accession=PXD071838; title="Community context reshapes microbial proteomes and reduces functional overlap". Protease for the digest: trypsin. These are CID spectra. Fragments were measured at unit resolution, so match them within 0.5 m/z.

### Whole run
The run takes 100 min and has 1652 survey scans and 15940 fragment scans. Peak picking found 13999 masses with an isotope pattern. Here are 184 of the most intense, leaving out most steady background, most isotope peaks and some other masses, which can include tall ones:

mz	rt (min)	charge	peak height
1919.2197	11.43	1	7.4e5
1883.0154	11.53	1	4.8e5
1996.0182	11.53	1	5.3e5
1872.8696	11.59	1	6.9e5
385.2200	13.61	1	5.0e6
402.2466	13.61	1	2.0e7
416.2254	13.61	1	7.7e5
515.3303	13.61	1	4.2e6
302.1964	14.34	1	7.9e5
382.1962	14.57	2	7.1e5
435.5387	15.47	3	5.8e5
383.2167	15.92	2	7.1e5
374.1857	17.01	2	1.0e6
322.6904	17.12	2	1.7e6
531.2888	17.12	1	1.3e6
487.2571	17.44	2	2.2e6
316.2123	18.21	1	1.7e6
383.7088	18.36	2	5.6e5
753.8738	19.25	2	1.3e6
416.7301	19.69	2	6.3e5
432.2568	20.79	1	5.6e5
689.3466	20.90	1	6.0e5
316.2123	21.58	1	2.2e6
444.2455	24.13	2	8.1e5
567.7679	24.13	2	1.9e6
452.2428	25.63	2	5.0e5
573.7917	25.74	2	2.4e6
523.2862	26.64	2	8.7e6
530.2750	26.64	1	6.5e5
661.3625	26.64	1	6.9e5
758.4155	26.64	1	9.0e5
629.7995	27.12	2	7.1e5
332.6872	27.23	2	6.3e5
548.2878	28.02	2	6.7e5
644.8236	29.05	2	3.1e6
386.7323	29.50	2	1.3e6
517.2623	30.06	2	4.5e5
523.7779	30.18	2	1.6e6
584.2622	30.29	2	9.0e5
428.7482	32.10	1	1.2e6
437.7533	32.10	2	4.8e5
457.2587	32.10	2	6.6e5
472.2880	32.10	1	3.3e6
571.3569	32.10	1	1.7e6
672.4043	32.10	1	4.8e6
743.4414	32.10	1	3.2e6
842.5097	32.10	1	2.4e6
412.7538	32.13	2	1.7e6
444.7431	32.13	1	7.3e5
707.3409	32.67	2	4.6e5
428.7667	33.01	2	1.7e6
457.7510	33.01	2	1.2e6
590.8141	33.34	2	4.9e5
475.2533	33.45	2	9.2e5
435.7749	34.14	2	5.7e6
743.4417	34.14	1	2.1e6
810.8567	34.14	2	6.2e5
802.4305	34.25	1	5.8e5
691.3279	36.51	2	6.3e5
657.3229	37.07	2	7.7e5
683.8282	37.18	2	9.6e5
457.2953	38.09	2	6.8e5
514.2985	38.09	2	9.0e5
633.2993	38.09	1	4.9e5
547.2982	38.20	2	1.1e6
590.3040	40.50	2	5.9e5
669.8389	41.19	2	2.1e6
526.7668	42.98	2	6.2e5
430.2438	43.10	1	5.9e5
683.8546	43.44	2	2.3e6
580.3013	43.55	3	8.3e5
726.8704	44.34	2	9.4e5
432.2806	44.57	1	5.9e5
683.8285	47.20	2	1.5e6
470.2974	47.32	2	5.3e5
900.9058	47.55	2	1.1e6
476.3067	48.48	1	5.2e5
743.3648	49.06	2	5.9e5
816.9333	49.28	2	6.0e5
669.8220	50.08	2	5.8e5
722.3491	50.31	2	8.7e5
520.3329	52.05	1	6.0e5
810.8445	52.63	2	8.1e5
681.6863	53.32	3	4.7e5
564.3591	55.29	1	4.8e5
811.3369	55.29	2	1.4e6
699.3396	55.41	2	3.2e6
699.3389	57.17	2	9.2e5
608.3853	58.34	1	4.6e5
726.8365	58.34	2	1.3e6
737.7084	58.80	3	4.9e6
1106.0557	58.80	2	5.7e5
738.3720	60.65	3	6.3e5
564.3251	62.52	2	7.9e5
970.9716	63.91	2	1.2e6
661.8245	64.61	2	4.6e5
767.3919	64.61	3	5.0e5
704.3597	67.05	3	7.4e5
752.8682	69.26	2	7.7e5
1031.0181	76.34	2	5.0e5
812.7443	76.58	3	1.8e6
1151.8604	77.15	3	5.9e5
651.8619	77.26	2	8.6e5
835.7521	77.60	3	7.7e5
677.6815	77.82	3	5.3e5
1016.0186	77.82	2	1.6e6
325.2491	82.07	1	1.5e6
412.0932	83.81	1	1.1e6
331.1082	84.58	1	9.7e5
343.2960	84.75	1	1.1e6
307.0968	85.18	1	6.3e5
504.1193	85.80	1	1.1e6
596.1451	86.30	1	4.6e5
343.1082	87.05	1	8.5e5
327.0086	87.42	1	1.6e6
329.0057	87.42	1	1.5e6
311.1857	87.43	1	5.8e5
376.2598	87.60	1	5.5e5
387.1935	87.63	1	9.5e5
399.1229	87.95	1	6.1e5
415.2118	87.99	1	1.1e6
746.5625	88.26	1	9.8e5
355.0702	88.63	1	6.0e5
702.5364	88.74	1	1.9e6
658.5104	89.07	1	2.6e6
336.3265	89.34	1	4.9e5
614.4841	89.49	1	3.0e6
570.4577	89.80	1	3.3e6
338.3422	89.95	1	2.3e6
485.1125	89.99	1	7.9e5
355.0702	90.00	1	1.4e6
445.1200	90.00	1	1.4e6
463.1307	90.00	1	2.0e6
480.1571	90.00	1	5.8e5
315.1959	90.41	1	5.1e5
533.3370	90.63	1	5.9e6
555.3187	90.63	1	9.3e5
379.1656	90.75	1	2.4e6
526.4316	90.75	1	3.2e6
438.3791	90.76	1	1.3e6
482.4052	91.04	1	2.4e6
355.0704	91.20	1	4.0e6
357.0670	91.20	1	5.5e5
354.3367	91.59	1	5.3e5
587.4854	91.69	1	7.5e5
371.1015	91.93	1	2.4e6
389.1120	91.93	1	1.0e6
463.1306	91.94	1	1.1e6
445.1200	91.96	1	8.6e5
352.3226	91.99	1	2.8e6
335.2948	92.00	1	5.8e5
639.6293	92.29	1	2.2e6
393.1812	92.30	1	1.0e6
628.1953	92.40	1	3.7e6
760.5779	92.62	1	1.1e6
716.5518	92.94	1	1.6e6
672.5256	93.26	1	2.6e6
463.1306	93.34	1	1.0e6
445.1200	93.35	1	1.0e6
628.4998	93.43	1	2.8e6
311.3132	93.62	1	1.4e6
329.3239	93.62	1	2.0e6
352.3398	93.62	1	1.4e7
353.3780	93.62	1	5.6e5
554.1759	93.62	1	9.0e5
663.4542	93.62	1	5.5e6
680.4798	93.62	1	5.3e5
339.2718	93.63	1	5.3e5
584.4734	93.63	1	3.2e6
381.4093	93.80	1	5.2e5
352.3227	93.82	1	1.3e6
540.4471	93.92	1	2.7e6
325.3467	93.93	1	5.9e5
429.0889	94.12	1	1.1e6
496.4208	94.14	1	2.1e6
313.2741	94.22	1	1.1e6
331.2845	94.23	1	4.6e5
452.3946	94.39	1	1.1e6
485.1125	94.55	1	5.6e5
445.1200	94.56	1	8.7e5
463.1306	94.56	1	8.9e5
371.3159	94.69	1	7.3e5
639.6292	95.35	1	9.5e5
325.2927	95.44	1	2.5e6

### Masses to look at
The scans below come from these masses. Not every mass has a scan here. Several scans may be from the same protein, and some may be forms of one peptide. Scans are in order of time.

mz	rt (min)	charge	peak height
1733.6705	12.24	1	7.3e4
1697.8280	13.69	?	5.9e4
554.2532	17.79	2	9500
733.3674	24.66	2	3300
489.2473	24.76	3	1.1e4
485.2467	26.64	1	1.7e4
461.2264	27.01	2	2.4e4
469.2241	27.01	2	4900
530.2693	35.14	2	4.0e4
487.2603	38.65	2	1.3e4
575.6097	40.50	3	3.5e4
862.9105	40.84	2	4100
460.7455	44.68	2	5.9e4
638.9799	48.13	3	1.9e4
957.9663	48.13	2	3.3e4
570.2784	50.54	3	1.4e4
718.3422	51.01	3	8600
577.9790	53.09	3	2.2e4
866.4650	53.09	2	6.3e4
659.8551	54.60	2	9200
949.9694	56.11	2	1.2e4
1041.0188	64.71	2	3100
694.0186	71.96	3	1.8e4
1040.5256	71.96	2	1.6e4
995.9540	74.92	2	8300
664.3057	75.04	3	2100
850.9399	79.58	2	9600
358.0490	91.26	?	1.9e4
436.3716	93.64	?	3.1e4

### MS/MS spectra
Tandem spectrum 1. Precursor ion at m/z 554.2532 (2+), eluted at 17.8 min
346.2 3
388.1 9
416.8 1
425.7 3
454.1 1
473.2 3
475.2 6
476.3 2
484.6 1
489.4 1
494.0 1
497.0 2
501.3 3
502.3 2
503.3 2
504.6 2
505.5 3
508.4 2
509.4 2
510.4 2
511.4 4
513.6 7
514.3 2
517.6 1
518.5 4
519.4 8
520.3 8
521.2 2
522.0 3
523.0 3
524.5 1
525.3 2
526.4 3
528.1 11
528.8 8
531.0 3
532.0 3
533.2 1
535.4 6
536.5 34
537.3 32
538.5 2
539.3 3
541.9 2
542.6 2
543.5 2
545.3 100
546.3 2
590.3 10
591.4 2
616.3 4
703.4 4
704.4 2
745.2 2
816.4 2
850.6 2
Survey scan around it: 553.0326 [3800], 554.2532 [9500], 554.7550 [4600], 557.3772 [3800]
Peak identities: 346.2 y3, 475.2 y4, 590.3 y5, 703.4 y6, 388.1 b3-NH3, 501.3 b4-NH3, 616.3 b5-NH3, 816.4 b7-NH3, 545.3 p-H2O²⁺, 476.3 y4+i, 502.3 b4-NH3+i, 591.4 y5+i, 704.4 y6+i
Plausible peptides:
* QEM(+15.99)LDEAQK	0.99
Source protein: DNA-directed RNA polymerase subunit beta' (rpoC, A0A1M5ZRN0, Butyrivibrio fibrisolvens)

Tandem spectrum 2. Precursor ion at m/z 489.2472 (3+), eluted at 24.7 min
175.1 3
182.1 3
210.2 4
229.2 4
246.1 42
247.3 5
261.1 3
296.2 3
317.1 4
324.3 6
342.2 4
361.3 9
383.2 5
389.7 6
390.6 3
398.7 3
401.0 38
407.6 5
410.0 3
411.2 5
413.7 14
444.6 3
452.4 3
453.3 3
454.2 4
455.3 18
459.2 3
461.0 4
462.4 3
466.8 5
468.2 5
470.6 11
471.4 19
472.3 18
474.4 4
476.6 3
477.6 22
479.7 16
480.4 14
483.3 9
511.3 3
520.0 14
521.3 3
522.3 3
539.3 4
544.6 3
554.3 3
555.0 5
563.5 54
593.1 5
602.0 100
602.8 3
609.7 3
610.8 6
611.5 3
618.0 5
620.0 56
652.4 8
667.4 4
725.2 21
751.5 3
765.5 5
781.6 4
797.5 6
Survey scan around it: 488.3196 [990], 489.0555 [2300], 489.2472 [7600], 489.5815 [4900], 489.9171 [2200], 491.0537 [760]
Peak identities: 175.1 y1, 246.1 y2, 361.3 y3, 652.4 y5, 455.3 y7²⁺, 520.0 y8²⁺, 563.5 y9²⁺, 620.0 y10²⁺, 413.7 y10³⁺, 471.4 y4-H2O, 602.0 b10-H2O²⁺, 483.3 p-H2O³⁺
Plausible peptides:
* QVLSEKEYQDAR	0.99
Source protein: DNA-directed RNA polymerase subunit beta' (rpoC, A0A1M5ZRN0, Butyrivibrio fibrisolvens)

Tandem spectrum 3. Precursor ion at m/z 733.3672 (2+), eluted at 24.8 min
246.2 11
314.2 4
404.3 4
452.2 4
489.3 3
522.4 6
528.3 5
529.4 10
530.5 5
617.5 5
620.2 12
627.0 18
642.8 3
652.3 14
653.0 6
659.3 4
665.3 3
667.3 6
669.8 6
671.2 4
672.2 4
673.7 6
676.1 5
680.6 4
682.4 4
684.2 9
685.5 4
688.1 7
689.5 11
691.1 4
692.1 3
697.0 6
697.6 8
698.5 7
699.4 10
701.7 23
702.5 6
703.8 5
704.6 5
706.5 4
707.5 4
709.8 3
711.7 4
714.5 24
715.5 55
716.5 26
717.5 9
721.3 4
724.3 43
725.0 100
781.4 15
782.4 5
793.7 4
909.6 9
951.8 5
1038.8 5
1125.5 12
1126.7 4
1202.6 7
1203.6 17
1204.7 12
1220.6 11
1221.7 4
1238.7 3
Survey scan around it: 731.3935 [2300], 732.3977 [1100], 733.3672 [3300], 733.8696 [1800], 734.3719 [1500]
Same neutral mass as scan 2, in a different charge state and at about the same time. Recurring here: that scan's y2, y5 and y10²⁺.
Peak identities: 246.2 y2, 489.3 y4, 652.3 y5, 781.4 y6, 909.6 y7, 1125.5 y9, 1238.7 y10, 620.2 y10²⁺, 685.5 b6, 1220.6 b10, 1202.6 b10-H2O, 1203.6 b10-NH3, 529.4 a5, 724.3 p-H2O²⁺, 782.4 y6+i, 1126.7 y9+i, 1204.7 b10-NH3+i, 1221.7 b10+i
Plausible peptides:
* QVLSEKEYQDAR	0.99
Source protein: DNA-directed RNA polymerase subunit beta' (rpoC, A0A1M5ZRN0, Butyrivibrio fibrisolvens)

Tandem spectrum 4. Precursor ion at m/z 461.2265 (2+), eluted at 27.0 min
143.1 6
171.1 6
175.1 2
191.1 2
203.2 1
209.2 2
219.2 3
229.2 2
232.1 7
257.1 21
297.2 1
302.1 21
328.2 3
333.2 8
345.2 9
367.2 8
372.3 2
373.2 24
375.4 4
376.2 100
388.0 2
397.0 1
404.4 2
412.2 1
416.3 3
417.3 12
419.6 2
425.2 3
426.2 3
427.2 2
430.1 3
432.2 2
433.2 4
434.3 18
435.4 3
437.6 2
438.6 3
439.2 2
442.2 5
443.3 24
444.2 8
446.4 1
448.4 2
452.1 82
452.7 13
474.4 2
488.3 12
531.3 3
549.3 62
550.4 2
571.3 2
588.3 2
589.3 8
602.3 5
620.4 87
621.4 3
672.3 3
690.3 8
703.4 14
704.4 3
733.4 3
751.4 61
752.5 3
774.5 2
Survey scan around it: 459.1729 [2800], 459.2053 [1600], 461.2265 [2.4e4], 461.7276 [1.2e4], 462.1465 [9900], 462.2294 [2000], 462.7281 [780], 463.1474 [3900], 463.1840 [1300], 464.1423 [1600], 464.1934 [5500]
Peak identities: 175.1 y1, 232.1 y2, 333.2 y3, 434.3 y4, 549.3 y5, 620.4 y6, 751.4 y7, 376.2 y7²⁺, 171.1 b2, 302.1 b3, 373.2 b4, 488.3 b5, 589.3 b6, 690.3 b7, 416.3 y4-H2O, 417.3 y4-NH3, 531.3 y5-H2O, 602.3 y6-H2O, 733.4 y7-H2O, 367.2 y7-H2O²⁺, 672.3 b7-H2O, 143.1 a2, 345.2 a4, 452.1 p-H2O²⁺, 435.4 y4+i, 550.4 y5+i, 621.4 y6+i, 752.5 y7+i
Plausible peptides:
* GLMADTTGR	0.99
Source protein: DNA-directed RNA polymerase subunit beta' (rpoC, A0A1M5ZRN0, Butyrivibrio fibrisolvens)

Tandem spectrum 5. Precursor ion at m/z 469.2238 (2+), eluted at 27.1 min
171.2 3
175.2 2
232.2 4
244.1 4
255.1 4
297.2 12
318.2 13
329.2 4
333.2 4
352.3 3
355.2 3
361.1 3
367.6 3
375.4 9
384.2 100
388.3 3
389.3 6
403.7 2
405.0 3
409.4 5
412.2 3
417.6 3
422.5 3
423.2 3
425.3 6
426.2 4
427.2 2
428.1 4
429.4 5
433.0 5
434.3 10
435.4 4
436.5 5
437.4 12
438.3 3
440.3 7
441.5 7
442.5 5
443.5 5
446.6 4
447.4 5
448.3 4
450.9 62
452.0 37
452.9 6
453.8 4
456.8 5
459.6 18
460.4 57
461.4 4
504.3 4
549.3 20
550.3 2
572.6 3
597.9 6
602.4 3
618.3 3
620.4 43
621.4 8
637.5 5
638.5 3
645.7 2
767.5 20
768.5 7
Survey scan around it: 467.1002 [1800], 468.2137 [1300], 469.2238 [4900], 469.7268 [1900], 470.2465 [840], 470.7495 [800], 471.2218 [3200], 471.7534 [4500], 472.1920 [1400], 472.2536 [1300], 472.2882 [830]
Compared with scan 4, this peptide measures about 15.99 Da heavier. Recurring here: that scan's b2, y1, y2, y3, y4, y5 and y6. Moved by the same mass, divided by the ion's charge: scan 4's b3 to 318.2, b4 to 389.3, b5 to 504.3, y7 to 767.5, y7²⁺ to 384.2.
Peak identities: 175.2 y1, 232.2 y2, 333.2 y3, 434.3 y4, 549.3 y5, 620.4 y6, 767.5 y7, 384.2 y7²⁺, 171.2 b2, 318.2 b3, 389.3 b4, 504.3 b5, 602.4 y6-H2O, 375.4 y7-H2O²⁺, 460.4 p-H2O²⁺, 435.4 y4+i, 550.3 y5+i, 621.4 y6+i, 768.5 y7+i
Plausible peptides:
* GLM(+15.99)ADTTGR	0.99
Source protein: DNA-directed RNA polymerase subunit beta' (rpoC, A0A1M5ZRN0, Butyrivibrio fibrisolvens)

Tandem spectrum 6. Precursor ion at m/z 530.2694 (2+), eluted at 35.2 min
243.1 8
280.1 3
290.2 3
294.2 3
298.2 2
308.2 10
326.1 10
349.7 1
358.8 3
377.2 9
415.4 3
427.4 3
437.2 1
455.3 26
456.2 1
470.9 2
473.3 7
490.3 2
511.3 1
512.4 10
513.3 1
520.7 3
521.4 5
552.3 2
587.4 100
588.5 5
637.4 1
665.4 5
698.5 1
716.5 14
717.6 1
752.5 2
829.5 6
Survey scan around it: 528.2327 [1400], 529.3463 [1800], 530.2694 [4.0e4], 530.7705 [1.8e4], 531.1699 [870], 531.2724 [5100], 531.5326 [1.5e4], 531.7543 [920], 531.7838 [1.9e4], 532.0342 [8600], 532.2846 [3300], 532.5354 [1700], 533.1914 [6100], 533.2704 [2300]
Peak identities: 290.2 y2, 377.2 y3, 587.4 y5, 294.2 y5²⁺, 716.5 y6, 358.8 y6²⁺, 829.5 y7, 415.4 y7²⁺, 326.1 b3-H2O, 455.3 b4-H2O, 665.4 b6-H2O, 752.5 b7-H2O, 521.4 p-H2O²⁺, 456.2 b4-H2O+i, 588.5 y5+i, 717.6 y6+i
Plausible peptides:
* ETIEPLSDR	0.99
Source protein: DNA-directed RNA polymerase subunit beta' (rpoC, A0A1M5ZRN0, Butyrivibrio fibrisolvens)

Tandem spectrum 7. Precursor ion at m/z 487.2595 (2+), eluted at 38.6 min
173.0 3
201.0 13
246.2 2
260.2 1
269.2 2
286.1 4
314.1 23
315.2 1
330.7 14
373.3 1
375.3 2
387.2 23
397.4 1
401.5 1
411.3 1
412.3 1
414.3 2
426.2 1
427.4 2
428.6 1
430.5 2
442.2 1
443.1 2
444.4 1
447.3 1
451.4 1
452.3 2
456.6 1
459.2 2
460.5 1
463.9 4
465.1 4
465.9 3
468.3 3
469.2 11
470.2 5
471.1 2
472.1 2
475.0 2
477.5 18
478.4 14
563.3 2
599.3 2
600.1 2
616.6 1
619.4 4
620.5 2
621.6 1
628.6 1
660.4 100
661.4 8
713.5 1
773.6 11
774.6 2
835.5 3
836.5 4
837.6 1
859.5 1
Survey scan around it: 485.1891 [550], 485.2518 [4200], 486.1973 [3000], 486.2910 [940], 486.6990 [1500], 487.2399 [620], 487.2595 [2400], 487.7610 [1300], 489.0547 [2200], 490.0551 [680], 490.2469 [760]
Peak identities: 563.3 y5, 660.4 y6, 330.7 y6²⁺, 773.6 y7, 387.2 y7²⁺, 201.0 b2, 314.1 b3, 468.3 b5, 599.3 b6, 173.0 a2, 286.1 a3, 661.4 y6+i, 774.6 y7+i
Plausible peptides:
* AEIPGMTVR	0.99
Source protein: DNA-directed RNA polymerase subunit beta' (rpoC, A0A1M5ZRN0, Butyrivibrio fibrisolvens)

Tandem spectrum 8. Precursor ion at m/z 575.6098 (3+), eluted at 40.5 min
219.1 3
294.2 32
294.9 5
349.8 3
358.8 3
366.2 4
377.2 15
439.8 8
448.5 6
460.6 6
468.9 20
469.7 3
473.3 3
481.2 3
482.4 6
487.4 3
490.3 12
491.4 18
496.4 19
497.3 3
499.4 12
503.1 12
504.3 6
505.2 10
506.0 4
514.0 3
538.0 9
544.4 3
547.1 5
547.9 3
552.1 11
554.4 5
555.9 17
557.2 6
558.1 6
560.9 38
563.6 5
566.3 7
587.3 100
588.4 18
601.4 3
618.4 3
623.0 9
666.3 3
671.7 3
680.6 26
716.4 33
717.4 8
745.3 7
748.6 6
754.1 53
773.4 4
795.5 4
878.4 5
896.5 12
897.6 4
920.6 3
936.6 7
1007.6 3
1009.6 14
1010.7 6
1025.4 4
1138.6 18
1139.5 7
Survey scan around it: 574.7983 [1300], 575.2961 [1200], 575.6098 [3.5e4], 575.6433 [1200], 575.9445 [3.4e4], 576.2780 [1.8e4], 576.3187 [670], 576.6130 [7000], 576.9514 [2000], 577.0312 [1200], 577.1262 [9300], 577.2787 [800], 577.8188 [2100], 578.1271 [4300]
Compared with scan 6, the neutral mass is about 665.28 Da heavier. Shared peaks include scan 6's y3, y5, y5²⁺, y6 and y6²⁺.
Peak identities: 377.2 y3, 490.3 y4, 587.3 y5, 294.2 y5²⁺, 716.4 y6, 358.8 y6²⁺, 623.0 y11²⁺, 680.6 y12²⁺, 754.1 y13²⁺, 503.1 y13³⁺, 552.1 y14³⁺, 219.1 b2, 366.2 b3, 481.2 b4, 666.3 b6, 795.5 b7, 896.5 b8, 1009.6 b9, 505.2 b9²⁺, 1138.6 b10, 618.4 b11²⁺, 878.4 b8-H2O, 496.4 b9-H2O²⁺, 560.9 b10-H2O²⁺, 588.4 y5+i, 717.4 y6+i, 897.6 b8+i, 1010.7 b9+i, 1139.5 b10+i
Plausible peptides:
* AFM(+15.99)DGKETIEPLSDR	0.99
Source protein: DNA-directed RNA polymerase subunit beta' (rpoC, A0A1M5ZRN0, Butyrivibrio fibrisolvens)

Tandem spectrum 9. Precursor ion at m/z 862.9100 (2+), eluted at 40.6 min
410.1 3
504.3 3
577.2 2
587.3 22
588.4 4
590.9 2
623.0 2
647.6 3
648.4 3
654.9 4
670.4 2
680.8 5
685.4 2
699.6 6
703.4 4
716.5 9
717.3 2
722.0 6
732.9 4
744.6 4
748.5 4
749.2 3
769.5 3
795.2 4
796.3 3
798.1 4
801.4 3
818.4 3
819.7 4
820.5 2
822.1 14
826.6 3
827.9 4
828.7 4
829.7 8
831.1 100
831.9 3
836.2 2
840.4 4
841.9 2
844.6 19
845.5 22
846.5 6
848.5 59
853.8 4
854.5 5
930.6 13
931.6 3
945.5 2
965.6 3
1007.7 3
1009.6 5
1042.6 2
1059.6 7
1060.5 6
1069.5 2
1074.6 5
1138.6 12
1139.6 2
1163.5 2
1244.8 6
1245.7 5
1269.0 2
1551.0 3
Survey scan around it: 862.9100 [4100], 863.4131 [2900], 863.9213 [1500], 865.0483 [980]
Same neutral mass as scan 8, at another charge and at about the same time. Shared peaks include scan 8's b9, b10, y5, y6 and y11²⁺.
Peak identities: 587.3 y5, 716.5 y6, 930.6 y8, 1059.6 y9, 1244.8 y11, 623.0 y11²⁺, 1009.6 b9, 1138.6 b10, 1551.0 b14, 1042.6 y9-NH3, 588.4 y5+i, 717.3 y6+i, 931.6 y8+i, 1060.5 y9+i, 1139.6 b10+i, 1245.7 y11+i
Plausible peptides:
* AFM(+15.99)DGKETIEPLSDR	0.99
Source protein: DNA-directed RNA polymerase subunit beta' (rpoC, A0A1M5ZRN0, Butyrivibrio fibrisolvens)

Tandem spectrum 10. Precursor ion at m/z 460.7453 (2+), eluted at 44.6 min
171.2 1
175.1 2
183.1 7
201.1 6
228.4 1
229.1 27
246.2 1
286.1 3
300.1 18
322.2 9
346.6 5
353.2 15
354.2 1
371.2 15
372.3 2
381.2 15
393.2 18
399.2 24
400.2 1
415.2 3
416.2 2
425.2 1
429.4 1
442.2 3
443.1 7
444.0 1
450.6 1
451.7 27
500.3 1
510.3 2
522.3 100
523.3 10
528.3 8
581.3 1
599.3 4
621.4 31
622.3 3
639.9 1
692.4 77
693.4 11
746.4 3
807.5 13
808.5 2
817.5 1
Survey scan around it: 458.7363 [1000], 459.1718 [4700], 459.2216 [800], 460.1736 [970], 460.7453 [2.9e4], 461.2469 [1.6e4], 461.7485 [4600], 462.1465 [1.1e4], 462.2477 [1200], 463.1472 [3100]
Peak identities: 175.1 y1, 322.2 y2, 393.2 y3, 522.3 y4, 621.4 y5, 692.4 y6, 346.6 y6²⁺, 807.5 y7, 229.1 b2, 300.1 b3, 399.2 b4, 528.3 b5, 599.3 b6, 746.4 b7, 381.2 b4-H2O, 510.3 b5-H2O, 201.1 a2, 371.2 a4, 451.7 p-H2O²⁺, 400.2 b4+i, 523.3 y4+i, 622.3 y5+i, 693.4 y6+i, 808.5 y7+i
Plausible peptides:
* LDAVEAFR	0.99
Source protein: DNA-directed RNA polymerase subunit beta' (rpoC, A0A1M5ZRN0, Butyrivibrio fibrisolvens)

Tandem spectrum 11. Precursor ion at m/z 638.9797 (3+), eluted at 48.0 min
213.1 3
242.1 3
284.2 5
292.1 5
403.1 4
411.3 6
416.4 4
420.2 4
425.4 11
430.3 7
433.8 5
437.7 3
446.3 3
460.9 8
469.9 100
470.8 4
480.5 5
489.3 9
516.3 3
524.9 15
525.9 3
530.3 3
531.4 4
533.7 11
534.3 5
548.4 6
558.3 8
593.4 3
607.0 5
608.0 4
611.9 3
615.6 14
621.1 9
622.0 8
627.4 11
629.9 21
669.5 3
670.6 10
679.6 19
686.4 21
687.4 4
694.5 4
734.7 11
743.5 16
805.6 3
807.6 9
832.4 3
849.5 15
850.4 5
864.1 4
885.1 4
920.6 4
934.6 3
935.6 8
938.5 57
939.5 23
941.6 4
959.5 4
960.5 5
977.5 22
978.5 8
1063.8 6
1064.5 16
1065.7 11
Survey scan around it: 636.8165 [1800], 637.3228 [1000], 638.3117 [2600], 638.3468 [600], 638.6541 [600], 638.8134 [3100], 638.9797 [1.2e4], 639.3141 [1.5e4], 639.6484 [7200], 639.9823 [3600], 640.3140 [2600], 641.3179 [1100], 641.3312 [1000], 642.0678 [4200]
Peak identities: 446.3 y4, 593.4 y5, 694.5 y6, 938.5 y8, 469.9 y8²⁺, 533.7 y9²⁺, 615.6 y10²⁺, 679.6 y11²⁺, 743.5 y12²⁺, 807.6 y13²⁺, 864.1 y14²⁺, 430.3 b4, 558.3 b5, 686.4 b6, 849.5 b7, 425.4 b7²⁺, 977.5 b8, 489.3 b8²⁺, 885.1 b15²⁺, 524.9 y9-H2O²⁺, 284.2 b3-H2O, 832.4 b7-NH3, 530.3 a5, 687.4 b6+i, 850.4 b7+i, 939.5 y8+i, 978.5 b8+i
Plausible peptides:
* STLQQQYQPM(+15.99)TFDAIK	0.99
Source protein: DNA-directed RNA polymerase subunit beta' (rpoC, A0A1M5ZRN0, Butyrivibrio fibrisolvens)

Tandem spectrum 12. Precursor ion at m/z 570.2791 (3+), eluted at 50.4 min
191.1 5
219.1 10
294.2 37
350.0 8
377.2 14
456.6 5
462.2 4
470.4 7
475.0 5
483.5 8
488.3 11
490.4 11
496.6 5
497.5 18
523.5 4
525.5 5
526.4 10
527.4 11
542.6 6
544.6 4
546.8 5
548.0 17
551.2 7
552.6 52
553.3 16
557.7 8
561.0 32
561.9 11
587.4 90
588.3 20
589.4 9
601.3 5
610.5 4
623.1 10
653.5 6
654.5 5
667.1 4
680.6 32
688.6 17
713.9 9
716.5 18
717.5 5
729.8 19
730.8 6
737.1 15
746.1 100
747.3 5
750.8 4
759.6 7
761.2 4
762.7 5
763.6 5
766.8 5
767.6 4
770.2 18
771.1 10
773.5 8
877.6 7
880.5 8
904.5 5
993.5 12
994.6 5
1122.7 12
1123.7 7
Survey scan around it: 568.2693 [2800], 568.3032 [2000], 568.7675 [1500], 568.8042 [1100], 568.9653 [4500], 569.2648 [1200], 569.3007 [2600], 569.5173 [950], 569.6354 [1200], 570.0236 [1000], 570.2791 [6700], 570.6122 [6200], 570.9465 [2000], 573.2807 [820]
Against scan 9, this peptide measures about 15.99 Da lighter. Recurring here: that scan's y5, y6 and y11²⁺. Moved by the same mass: scan 9's b9 to 993.5.
Peak identities: 377.2 y3, 490.4 y4, 587.4 y5, 294.2 y5²⁺, 716.5 y6, 623.1 y11²⁺, 680.6 y12²⁺, 746.1 y13²⁺, 219.1 b2, 880.5 b8, 993.5 b9, 497.5 b9²⁺, 610.5 b11²⁺, 667.1 b12²⁺, 737.1 y13-H2O²⁺, 488.3 b9-H2O²⁺, 601.3 b11-H2O²⁺, 191.1 a2, 588.3 y5+i, 717.5 y6+i, 994.6 b9+i
Plausible peptides:
* AFMDGKETIEPLSDR	0.99
Source protein: DNA-directed RNA polymerase subunit beta' (rpoC, A0A1M5ZRN0, Butyrivibrio fibrisolvens)

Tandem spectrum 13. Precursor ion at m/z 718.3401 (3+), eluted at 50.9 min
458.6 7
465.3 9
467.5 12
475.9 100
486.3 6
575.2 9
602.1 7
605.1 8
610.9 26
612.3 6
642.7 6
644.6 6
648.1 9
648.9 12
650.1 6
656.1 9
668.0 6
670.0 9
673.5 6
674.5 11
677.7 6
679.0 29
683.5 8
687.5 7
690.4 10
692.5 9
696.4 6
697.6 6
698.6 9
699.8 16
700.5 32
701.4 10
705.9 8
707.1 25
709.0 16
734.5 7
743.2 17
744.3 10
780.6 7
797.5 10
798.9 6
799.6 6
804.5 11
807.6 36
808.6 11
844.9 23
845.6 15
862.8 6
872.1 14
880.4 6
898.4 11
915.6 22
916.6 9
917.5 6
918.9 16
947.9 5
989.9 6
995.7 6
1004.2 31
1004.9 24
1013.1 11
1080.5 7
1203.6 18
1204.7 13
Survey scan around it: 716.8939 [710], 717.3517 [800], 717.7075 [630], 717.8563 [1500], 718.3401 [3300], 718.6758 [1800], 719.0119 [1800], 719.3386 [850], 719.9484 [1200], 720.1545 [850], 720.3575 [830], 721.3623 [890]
Peak identities: 465.3 y4, 475.9 y8²⁺, 679.0 y11²⁺, 743.2 y12²⁺, 807.6 y13²⁺, 872.1 y14²⁺, 915.6 y15²⁺, 610.9 y15³⁺, 797.5 b7, 1203.6 b10, 844.9 b14²⁺, 1004.2 b17²⁺, 707.1 b12-H2O²⁺, 670.0 y11-H2O²⁺ or b17³⁺, 1204.7 b10+i
Plausible peptides:
* (-17.03)-QVLSEKEYQDAREEFGNK	0.99
Source protein: DNA-directed RNA polymerase subunit beta' (rpoC, A0A1M5ZRN0, Butyrivibrio fibrisolvens)

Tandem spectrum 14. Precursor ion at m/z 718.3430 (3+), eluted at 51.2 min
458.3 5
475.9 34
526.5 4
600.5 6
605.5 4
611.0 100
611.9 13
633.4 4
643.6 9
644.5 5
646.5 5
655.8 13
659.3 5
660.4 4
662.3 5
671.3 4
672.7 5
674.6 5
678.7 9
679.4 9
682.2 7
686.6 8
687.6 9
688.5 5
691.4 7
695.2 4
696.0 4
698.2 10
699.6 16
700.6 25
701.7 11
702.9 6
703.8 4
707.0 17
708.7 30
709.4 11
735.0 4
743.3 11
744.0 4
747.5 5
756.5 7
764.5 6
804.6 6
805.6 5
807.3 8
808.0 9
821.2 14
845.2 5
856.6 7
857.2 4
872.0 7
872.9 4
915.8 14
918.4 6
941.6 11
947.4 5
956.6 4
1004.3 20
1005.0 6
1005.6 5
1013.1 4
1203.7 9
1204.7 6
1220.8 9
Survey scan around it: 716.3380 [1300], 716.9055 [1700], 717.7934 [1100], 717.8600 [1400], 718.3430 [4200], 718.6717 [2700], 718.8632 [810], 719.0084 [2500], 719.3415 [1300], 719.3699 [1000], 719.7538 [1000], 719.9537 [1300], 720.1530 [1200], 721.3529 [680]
Same precursor as scan 13 and at about the same time. Shared peaks include that scan's b17²⁺, y8²⁺, y11²⁺, y12²⁺, y13²⁺, y14²⁺, y15²⁺ and y15³⁺.
Peak identities: 475.9 y8²⁺, 678.7 y11²⁺, 743.3 y12²⁺, 807.3 y13²⁺, 872.0 y14²⁺, 915.8 y15²⁺, 611.0 y15³⁺, 1203.7 b10, 918.4 b15²⁺, 1004.3 b17²⁺, 707.0 b12-H2O²⁺, 1204.7 b10+i
Plausible peptides:
* (-17.03)-QVLSEKEYQDAREEFGNK	0.99
Source protein: DNA-directed RNA polymerase subunit beta' (rpoC, A0A1M5ZRN0, Butyrivibrio fibrisolvens)

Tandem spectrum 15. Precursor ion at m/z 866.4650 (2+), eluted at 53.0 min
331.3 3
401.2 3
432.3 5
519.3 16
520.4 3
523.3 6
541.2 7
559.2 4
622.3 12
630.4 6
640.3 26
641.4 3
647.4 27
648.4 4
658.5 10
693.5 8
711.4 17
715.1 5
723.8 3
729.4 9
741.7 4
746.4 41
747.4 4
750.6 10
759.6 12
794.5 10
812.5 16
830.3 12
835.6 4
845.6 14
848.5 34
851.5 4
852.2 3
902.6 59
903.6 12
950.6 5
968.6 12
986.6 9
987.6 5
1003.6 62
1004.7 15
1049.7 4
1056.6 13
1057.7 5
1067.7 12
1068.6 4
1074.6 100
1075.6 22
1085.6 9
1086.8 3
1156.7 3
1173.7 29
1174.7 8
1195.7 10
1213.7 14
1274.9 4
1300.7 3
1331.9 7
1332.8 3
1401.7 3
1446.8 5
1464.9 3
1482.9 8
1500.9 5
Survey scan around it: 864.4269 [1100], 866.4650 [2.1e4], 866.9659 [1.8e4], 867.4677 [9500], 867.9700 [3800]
Peak identities: 331.3 y3, 432.3 y4, 519.3 y5, 647.4 y6, 746.4 y7, 845.6 y8, 902.6 y9, 1003.6 y10, 1074.6 y11, 1173.7 y12, 1274.9 y13, 1331.9 y14, 1446.8 y15, 759.6 y16²⁺, 401.2 b4, 559.2 b6, 658.5 b7, 729.4 b8, 986.6 b11, 1085.6 b12, 1213.7 b13, 1300.7 b14, 1401.7 b15, 1500.9 b16, 1056.6 y11-H2O, 1156.7 y12-NH3, 750.6 y16-H2O²⁺, 541.2 b6-H2O, 640.3 b7-H2O, 711.4 b8-H2O, 812.5 b9-H2O, 968.6 b11-H2O, 1067.7 b12-H2O, 1195.7 b13-H2O, 1482.9 b16-H2O, 520.4 y5+i, 648.4 y6+i, 747.4 y7+i, 903.6 y9+i, 987.6 b11+i, 1004.7 y10+i, 1075.6 y11+i, 1086.8 b12+i, 1174.7 y12+i, 1332.8 y14+i
Plausible peptides:
* TLADGTVATGVVQSTVGR	0.99
Source protein: DNA-directed RNA polymerase subunit beta' (rpoC, A0A1M5ZRN0, Butyrivibrio fibrisolvens)

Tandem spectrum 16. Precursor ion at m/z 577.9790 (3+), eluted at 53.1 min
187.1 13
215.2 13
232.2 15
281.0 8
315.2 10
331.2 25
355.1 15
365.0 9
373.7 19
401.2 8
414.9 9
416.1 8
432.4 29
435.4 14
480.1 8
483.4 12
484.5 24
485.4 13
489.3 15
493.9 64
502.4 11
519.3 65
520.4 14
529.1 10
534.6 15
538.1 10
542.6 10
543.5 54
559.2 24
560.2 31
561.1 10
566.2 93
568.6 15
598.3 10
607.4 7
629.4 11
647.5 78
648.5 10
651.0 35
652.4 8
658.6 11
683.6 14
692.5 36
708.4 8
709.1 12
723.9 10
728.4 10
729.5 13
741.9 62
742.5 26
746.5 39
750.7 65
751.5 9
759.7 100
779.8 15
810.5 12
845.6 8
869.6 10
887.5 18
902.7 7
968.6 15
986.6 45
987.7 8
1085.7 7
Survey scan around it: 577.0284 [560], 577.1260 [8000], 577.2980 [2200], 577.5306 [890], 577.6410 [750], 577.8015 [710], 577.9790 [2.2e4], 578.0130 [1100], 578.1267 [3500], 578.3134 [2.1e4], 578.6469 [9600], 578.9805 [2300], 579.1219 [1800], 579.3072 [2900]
Same neutral mass as scan 15, in a different charge state and at about the same time. The peaks in common include scan 15's y3, y4, y5, y6, y7, y8, y9 and y16²⁺.
Peak identities: 232.2 y2, 331.2 y3, 432.4 y4, 519.3 y5, 647.5 y6, 746.5 y7, 373.7 y7²⁺, 845.6 y8, 902.7 y9, 538.1 y11²⁺, 723.9 y15²⁺, 759.7 y16²⁺, 215.2 b2, 401.2 b4, 559.2 b6, 729.5 b8, 887.5 b10, 986.6 b11, 493.9 b11²⁺, 1085.7 b12, 543.5 b12²⁺, 607.4 b13²⁺, 651.0 b14²⁺, 728.4 y7-H2O, 435.4 b10-H2O²⁺, 968.6 b11-H2O, 534.6 b12-H2O²⁺, 692.5 b15-H2O²⁺, 187.1 a2, 502.4 y10²⁺ or y5-NH3, 750.7 y16-H2O²⁺ or b16²⁺, 520.4 y5+i, 648.5 y6+i, 987.7 b11+i
Plausible peptides:
* TLADGTVATGVVQSTVGR	0.99
Source protein: DNA-directed RNA polymerase subunit beta' (rpoC, A0A1M5ZRN0, Butyrivibrio fibrisolvens)

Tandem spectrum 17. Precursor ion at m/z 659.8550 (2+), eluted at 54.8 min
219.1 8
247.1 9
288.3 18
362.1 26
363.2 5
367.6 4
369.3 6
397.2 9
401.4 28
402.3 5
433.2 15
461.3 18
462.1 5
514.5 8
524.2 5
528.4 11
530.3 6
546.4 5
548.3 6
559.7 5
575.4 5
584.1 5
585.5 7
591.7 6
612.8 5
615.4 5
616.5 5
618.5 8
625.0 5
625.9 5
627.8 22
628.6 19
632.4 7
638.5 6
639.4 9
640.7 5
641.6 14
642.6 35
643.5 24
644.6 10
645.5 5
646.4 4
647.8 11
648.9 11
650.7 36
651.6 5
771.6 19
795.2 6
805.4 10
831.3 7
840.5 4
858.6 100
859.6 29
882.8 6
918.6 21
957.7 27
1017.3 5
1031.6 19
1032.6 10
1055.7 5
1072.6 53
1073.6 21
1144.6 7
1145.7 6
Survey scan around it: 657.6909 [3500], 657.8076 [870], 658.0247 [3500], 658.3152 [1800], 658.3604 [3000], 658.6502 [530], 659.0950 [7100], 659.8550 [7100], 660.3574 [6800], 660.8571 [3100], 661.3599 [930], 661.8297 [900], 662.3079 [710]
Peak identities: 288.3 y2, 401.4 y3, 514.5 y4, 643.5 y5, 771.6 y6, 858.6 y7, 957.7 y8, 1072.6 y9, 247.1 b2, 362.1 b3, 461.3 b4, 548.3 b5, 805.4 b7, 918.6 b8, 1031.6 b9, 1144.6 b10, 840.5 y7-H2O, 1055.7 y9-NH3, 530.3 b5-H2O, 219.1 a2, 433.2 a4, 650.7 p-H2O²⁺, 363.2 b3+i, 402.3 y3+i, 462.1 b4+i, 644.6 y5+i, 859.6 y7+i, 1032.6 b9+i, 1073.6 y9+i, 1145.7 b10+i
Plausible peptides:
* M(+15.99)VDVSQELIIR	0.99
Source protein: DNA-directed RNA polymerase subunit beta' (rpoC, A0A1M5ZRN0, Butyrivibrio fibrisolvens)

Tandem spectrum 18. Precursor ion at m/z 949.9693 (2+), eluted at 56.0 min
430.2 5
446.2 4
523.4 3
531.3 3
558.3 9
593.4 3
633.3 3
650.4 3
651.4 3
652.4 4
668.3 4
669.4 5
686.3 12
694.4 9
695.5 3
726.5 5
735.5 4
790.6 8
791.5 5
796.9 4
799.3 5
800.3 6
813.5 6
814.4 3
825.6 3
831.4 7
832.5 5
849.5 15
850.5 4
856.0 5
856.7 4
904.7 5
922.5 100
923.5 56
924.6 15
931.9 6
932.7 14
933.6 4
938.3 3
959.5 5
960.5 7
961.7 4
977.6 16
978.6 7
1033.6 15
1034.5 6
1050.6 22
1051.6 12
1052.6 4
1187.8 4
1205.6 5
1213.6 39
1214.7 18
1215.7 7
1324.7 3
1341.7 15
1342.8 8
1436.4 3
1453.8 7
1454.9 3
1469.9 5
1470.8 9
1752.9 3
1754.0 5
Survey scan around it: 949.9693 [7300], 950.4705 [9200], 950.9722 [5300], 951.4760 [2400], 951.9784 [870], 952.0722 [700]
Against scan 11, this peptide measures about 15.99 Da lighter. Recurring here: that scan's b4, b5, b6, b7, b8, y4, y5 and y6. Moved by the same mass, divided by the ion's charge: scan 11's y8 to 922.5, y12²⁺ to 735.5, y14²⁺ to 856.0.
Peak identities: 446.2 y4, 593.4 y5, 694.4 y6, 825.6 y7, 922.5 y8, 1050.6 y9, 1213.6 y10, 1341.7 y11, 1469.9 y12, 735.5 y12²⁺, 856.0 y14²⁺, 430.2 b4, 558.3 b5, 686.3 b6, 849.5 b7, 977.6 b8, 1205.6 b10, 1453.8 b12, 1752.9 b15, 1033.6 y9-NH3, 1324.7 y11-NH3, 668.3 b6-H2O, 669.4 b6-NH3, 831.4 b7-H2O, 959.5 b8-H2O, 960.5 b8-NH3, 695.5 y6+i, 850.5 b7+i, 923.5 y8+i, 961.7 b8-NH3+i, 978.6 b8+i, 1034.5 y9-NH3+i, 1051.6 y9+i, 1214.7 y10+i, 1342.8 y11+i, 1454.9 b12+i
Plausible peptides:
* STLQQQYQPMTFDAIK	0.99
Source protein: DNA-directed RNA polymerase subunit beta' (rpoC, A0A1M5ZRN0, Butyrivibrio fibrisolvens)

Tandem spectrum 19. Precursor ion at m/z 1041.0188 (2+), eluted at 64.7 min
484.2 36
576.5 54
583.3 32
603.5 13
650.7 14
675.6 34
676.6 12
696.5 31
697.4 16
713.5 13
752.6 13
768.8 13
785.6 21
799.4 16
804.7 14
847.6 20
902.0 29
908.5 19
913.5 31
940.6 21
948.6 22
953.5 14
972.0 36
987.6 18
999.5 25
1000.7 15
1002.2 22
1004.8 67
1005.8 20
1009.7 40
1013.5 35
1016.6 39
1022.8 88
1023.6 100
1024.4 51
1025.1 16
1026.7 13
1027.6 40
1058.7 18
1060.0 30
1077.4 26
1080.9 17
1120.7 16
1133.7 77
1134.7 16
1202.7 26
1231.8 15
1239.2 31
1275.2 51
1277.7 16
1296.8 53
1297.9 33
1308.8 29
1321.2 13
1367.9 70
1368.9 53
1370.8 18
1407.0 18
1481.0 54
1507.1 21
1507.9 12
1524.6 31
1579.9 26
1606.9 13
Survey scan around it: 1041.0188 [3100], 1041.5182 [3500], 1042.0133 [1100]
Peak identities: 576.5 y5, 675.6 y6, 1004.8 y9, 1133.7 y10, 1296.8 y11, 1367.9 y12, 1481.0 y13, 1579.9 y14, 785.6 b8, 948.6 b9, 1606.9 b15, 987.6 y9-NH3, 583.3 b6-H2O, 696.5 b7-H2O, 676.6 y6+i, 697.4 b7-H2O+i, 1005.8 y9+i, 1134.7 y10+i, 1297.9 y11+i, 1368.9 y12+i
Plausible peptides:
* SVDEAVLAYEN(+0.98)DVVTLQSK	0.90
Source protein: DNA-directed RNA polymerase subunit beta' (rpoC, A0A1M5ZRN0, Butyrivibrio fibrisolvens)

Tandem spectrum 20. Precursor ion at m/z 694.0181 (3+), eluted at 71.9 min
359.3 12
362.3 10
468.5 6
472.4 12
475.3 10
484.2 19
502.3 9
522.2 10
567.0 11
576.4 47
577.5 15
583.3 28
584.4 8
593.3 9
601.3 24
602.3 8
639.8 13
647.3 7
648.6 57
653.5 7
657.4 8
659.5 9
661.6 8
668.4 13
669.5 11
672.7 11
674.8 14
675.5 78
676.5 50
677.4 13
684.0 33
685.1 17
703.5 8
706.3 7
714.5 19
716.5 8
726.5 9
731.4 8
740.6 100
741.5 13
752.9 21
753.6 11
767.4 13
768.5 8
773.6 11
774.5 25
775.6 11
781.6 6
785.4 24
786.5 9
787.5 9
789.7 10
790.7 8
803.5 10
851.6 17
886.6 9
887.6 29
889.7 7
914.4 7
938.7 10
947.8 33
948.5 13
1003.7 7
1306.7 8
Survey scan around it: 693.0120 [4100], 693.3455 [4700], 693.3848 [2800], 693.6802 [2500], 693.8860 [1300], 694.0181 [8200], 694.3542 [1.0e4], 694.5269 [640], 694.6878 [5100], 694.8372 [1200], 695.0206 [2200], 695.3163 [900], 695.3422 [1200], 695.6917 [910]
Against scan 19, the neutral mass is about 0.99 Da lighter. Recurring here: scan 19's b8, y5 and y6.
Peak identities: 362.3 y3, 475.3 y4, 576.4 y5, 675.5 y6, 774.5 y7, 1003.7 y9, 567.0 y10²⁺, 648.6 y11²⁺, 684.0 y12²⁺, 740.6 y13²⁺, 947.8 y17²⁺, 601.3 b6, 714.5 b7, 785.4 b8, 1306.7 b12, 703.5 b13²⁺, 752.9 b14²⁺, 803.5 b15²⁺, 938.7 y17-H2O²⁺, 484.2 b5-H2O, 583.3 b6-H2O, 767.4 b8-H2O, 502.3 b5 or y9²⁺, 577.5 y5+i, 584.4 b6-H2O+i, 602.3 b6+i, 775.6 y7+i, 786.5 b8+i
Plausible peptides:
* SVDEAVLAYENDVVTLQSK	0.99
Source protein: DNA-directed RNA polymerase subunit beta' (rpoC, A0A1M5ZRN0, Butyrivibrio fibrisolvens)

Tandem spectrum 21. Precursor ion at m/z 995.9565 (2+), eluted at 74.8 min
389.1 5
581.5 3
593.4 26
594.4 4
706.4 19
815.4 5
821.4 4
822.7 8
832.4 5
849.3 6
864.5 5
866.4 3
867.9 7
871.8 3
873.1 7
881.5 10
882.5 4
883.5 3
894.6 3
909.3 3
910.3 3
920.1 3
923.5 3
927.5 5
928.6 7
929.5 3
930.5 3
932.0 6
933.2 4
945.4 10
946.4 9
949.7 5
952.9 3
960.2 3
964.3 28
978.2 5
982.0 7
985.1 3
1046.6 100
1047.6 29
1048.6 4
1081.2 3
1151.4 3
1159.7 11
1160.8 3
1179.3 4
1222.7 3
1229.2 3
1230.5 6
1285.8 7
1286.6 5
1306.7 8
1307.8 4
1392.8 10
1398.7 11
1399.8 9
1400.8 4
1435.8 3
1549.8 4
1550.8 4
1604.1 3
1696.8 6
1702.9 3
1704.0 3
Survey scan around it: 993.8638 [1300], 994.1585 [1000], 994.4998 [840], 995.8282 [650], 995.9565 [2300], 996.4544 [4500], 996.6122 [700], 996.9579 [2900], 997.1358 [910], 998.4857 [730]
Peak identities: 389.1 y3, 593.4 y5, 706.4 y6, 821.4 y7, 1046.6 y9, 1159.7 y10, 1306.7 y11, 1435.8 y12, 1549.8 y13, 1696.8 y14, 832.4 b6, 945.4 b7, 1398.7 b11, 815.4 b6-NH3, 927.5 b7-H2O, 594.4 y5+i, 1047.6 y9+i, 1160.8 y10+i, 1307.8 y11+i, 1399.8 b11+i
Plausible peptides:
* FM(+15.99)FNEM(+15.99)LPQDLGFVDR	0.99
Source protein: DNA-directed RNA polymerase subunit beta' (rpoC, A0A1M5ZRN0, Butyrivibrio fibrisolvens)

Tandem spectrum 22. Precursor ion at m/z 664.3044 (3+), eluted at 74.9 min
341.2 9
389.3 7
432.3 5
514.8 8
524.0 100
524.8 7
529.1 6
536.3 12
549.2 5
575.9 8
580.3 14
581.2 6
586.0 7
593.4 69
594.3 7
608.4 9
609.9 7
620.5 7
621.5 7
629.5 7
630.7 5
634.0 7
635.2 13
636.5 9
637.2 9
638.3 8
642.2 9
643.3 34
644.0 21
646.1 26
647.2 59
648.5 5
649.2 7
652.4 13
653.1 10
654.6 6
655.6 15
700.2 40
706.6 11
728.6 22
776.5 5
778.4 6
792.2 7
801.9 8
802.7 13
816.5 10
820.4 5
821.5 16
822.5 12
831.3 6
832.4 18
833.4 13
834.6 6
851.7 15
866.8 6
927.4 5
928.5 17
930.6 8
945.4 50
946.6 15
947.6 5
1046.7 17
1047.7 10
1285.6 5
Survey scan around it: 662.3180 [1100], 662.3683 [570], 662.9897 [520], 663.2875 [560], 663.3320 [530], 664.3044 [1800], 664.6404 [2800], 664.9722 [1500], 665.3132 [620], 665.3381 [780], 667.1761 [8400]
The same neutral mass as scan 21, at another charge and at about the same time. The peaks in common include that scan's b6, b7, y3, y5, y6, y7 and y9.
Peak identities: 389.3 y3, 536.3 y4, 593.4 y5, 706.6 y6, 821.5 y7, 1046.7 y9, 524.0 y9²⁺, 580.3 y10²⁺, 832.4 b6, 945.4 b7, 586.0 b9²⁺, 1285.6 b10, 643.3 b10²⁺, 700.2 b11²⁺, 728.6 b12²⁺, 801.9 b13²⁺, 851.7 b14²⁺, 514.8 y9-H2O²⁺, 927.4 b7-H2O, 594.3 y5+i, 946.6 b7+i, 1047.7 y9+i
Plausible peptides:
* FM(+15.99)FNEM(+15.99)LPQDLGFVDR	0.90
Source protein: DNA-directed RNA polymerase subunit beta' (rpoC, A0A1M5ZRN0, Butyrivibrio fibrisolvens)

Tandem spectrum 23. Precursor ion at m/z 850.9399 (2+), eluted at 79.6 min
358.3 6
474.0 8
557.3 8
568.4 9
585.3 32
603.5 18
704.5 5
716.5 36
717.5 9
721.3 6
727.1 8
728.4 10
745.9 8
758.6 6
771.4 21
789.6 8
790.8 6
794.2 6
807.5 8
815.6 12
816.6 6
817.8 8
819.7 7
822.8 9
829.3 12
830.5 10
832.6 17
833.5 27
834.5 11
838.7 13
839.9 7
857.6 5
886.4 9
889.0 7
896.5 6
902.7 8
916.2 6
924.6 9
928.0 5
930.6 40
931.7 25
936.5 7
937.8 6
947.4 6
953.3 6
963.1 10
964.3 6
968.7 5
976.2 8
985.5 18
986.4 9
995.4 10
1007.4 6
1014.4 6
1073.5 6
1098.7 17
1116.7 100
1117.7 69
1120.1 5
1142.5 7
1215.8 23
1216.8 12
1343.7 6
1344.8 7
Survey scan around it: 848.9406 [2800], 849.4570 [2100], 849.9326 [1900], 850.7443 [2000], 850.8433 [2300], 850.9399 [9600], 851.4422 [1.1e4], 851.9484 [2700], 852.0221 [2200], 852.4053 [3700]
Peak identities: 603.5 y5, 716.5 y6, 815.6 y7, 930.6 y8, 1116.7 y9, 1215.8 y10, 1343.7 y11, 358.3 b3, 585.3 b5, 771.4 b6, 886.4 b7, 985.5 b8, 1098.7 b9, 568.4 b5-NH3, 557.3 a5, 717.5 y6+i, 816.6 y7+i, 931.7 y8+i, 986.4 b8+i, 1117.7 y9+i, 1216.8 y10+i
Plausible peptides:
* LDEQVWDVLEDVIK	0.99
Source protein: DNA-directed RNA polymerase subunit beta' (rpoC, A0A1M5ZRN0, Butyrivibrio fibrisolvens)

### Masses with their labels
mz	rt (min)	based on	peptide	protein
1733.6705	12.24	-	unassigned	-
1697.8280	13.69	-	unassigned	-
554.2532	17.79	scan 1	QEM(+15.99)LDEAQK	rpoC
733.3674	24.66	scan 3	QVLSEKEYQDAR	rpoC
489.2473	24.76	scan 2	QVLSEKEYQDAR	rpoC
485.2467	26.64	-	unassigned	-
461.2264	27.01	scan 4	GLMADTTGR	rpoC
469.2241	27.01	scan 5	GLM(+15.99)ADTTGR	rpoC
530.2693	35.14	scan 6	ETIEPLSDR	rpoC
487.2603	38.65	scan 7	AEIPGMTVR	rpoC
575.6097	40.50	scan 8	AFM(+15.99)DGKETIEPLSDR	rpoC
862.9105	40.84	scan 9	AFM(+15.99)DGKETIEPLSDR	rpoC
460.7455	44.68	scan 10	LDAVEAFR	rpoC
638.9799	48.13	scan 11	STLQQQYQPM(+15.99)TFDAIK	rpoC
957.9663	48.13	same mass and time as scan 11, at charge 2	STLQQQYQPM(+15.99)TFDAIK	rpoC
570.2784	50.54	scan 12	AFMDGKETIEPLSDR	rpoC
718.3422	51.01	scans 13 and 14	(-17.03)-QVLSEKEYQDAREEFGNK	rpoC
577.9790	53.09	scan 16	TLADGTVATGVVQSTVGR	rpoC
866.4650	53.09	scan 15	TLADGTVATGVVQSTVGR	rpoC
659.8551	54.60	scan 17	M(+15.99)VDVSQELIIR	rpoC
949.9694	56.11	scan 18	STLQQQYQPMTFDAIK	rpoC
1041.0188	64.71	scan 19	SVDEAVLAYEN(+0.98)DVVTLQSK	rpoC
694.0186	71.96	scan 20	SVDEAVLAYENDVVTLQSK	rpoC
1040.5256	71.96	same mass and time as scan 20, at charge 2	SVDEAVLAYENDVVTLQSK	rpoC
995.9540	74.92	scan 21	FM(+15.99)FNEM(+15.99)LPQDLGFVDR	rpoC
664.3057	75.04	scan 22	FM(+15.99)FNEM(+15.99)LPQDLGFVDR	rpoC
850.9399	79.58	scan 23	LDEQVWDVLEDVIK	rpoC
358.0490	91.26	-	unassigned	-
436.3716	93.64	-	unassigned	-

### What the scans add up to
- Scans 1, 2, 3, 4, 5, 6, 7, 8, 9, 10, 11, 12, 13, 14, 15, 16, 17, 18, 19, 20, 21, 22 and 23: 14 peptides of DNA-directed RNA polymerase subunit beta' (rpoC, A0A1M5ZRN0, Butyrivibrio fibrisolvens). These scans cover residues 18-33, 170-187, 232-239, 415-428, 540-558, 566-599, 669-677, 748-756, 803-813 and 822-845 of its 1242 residues.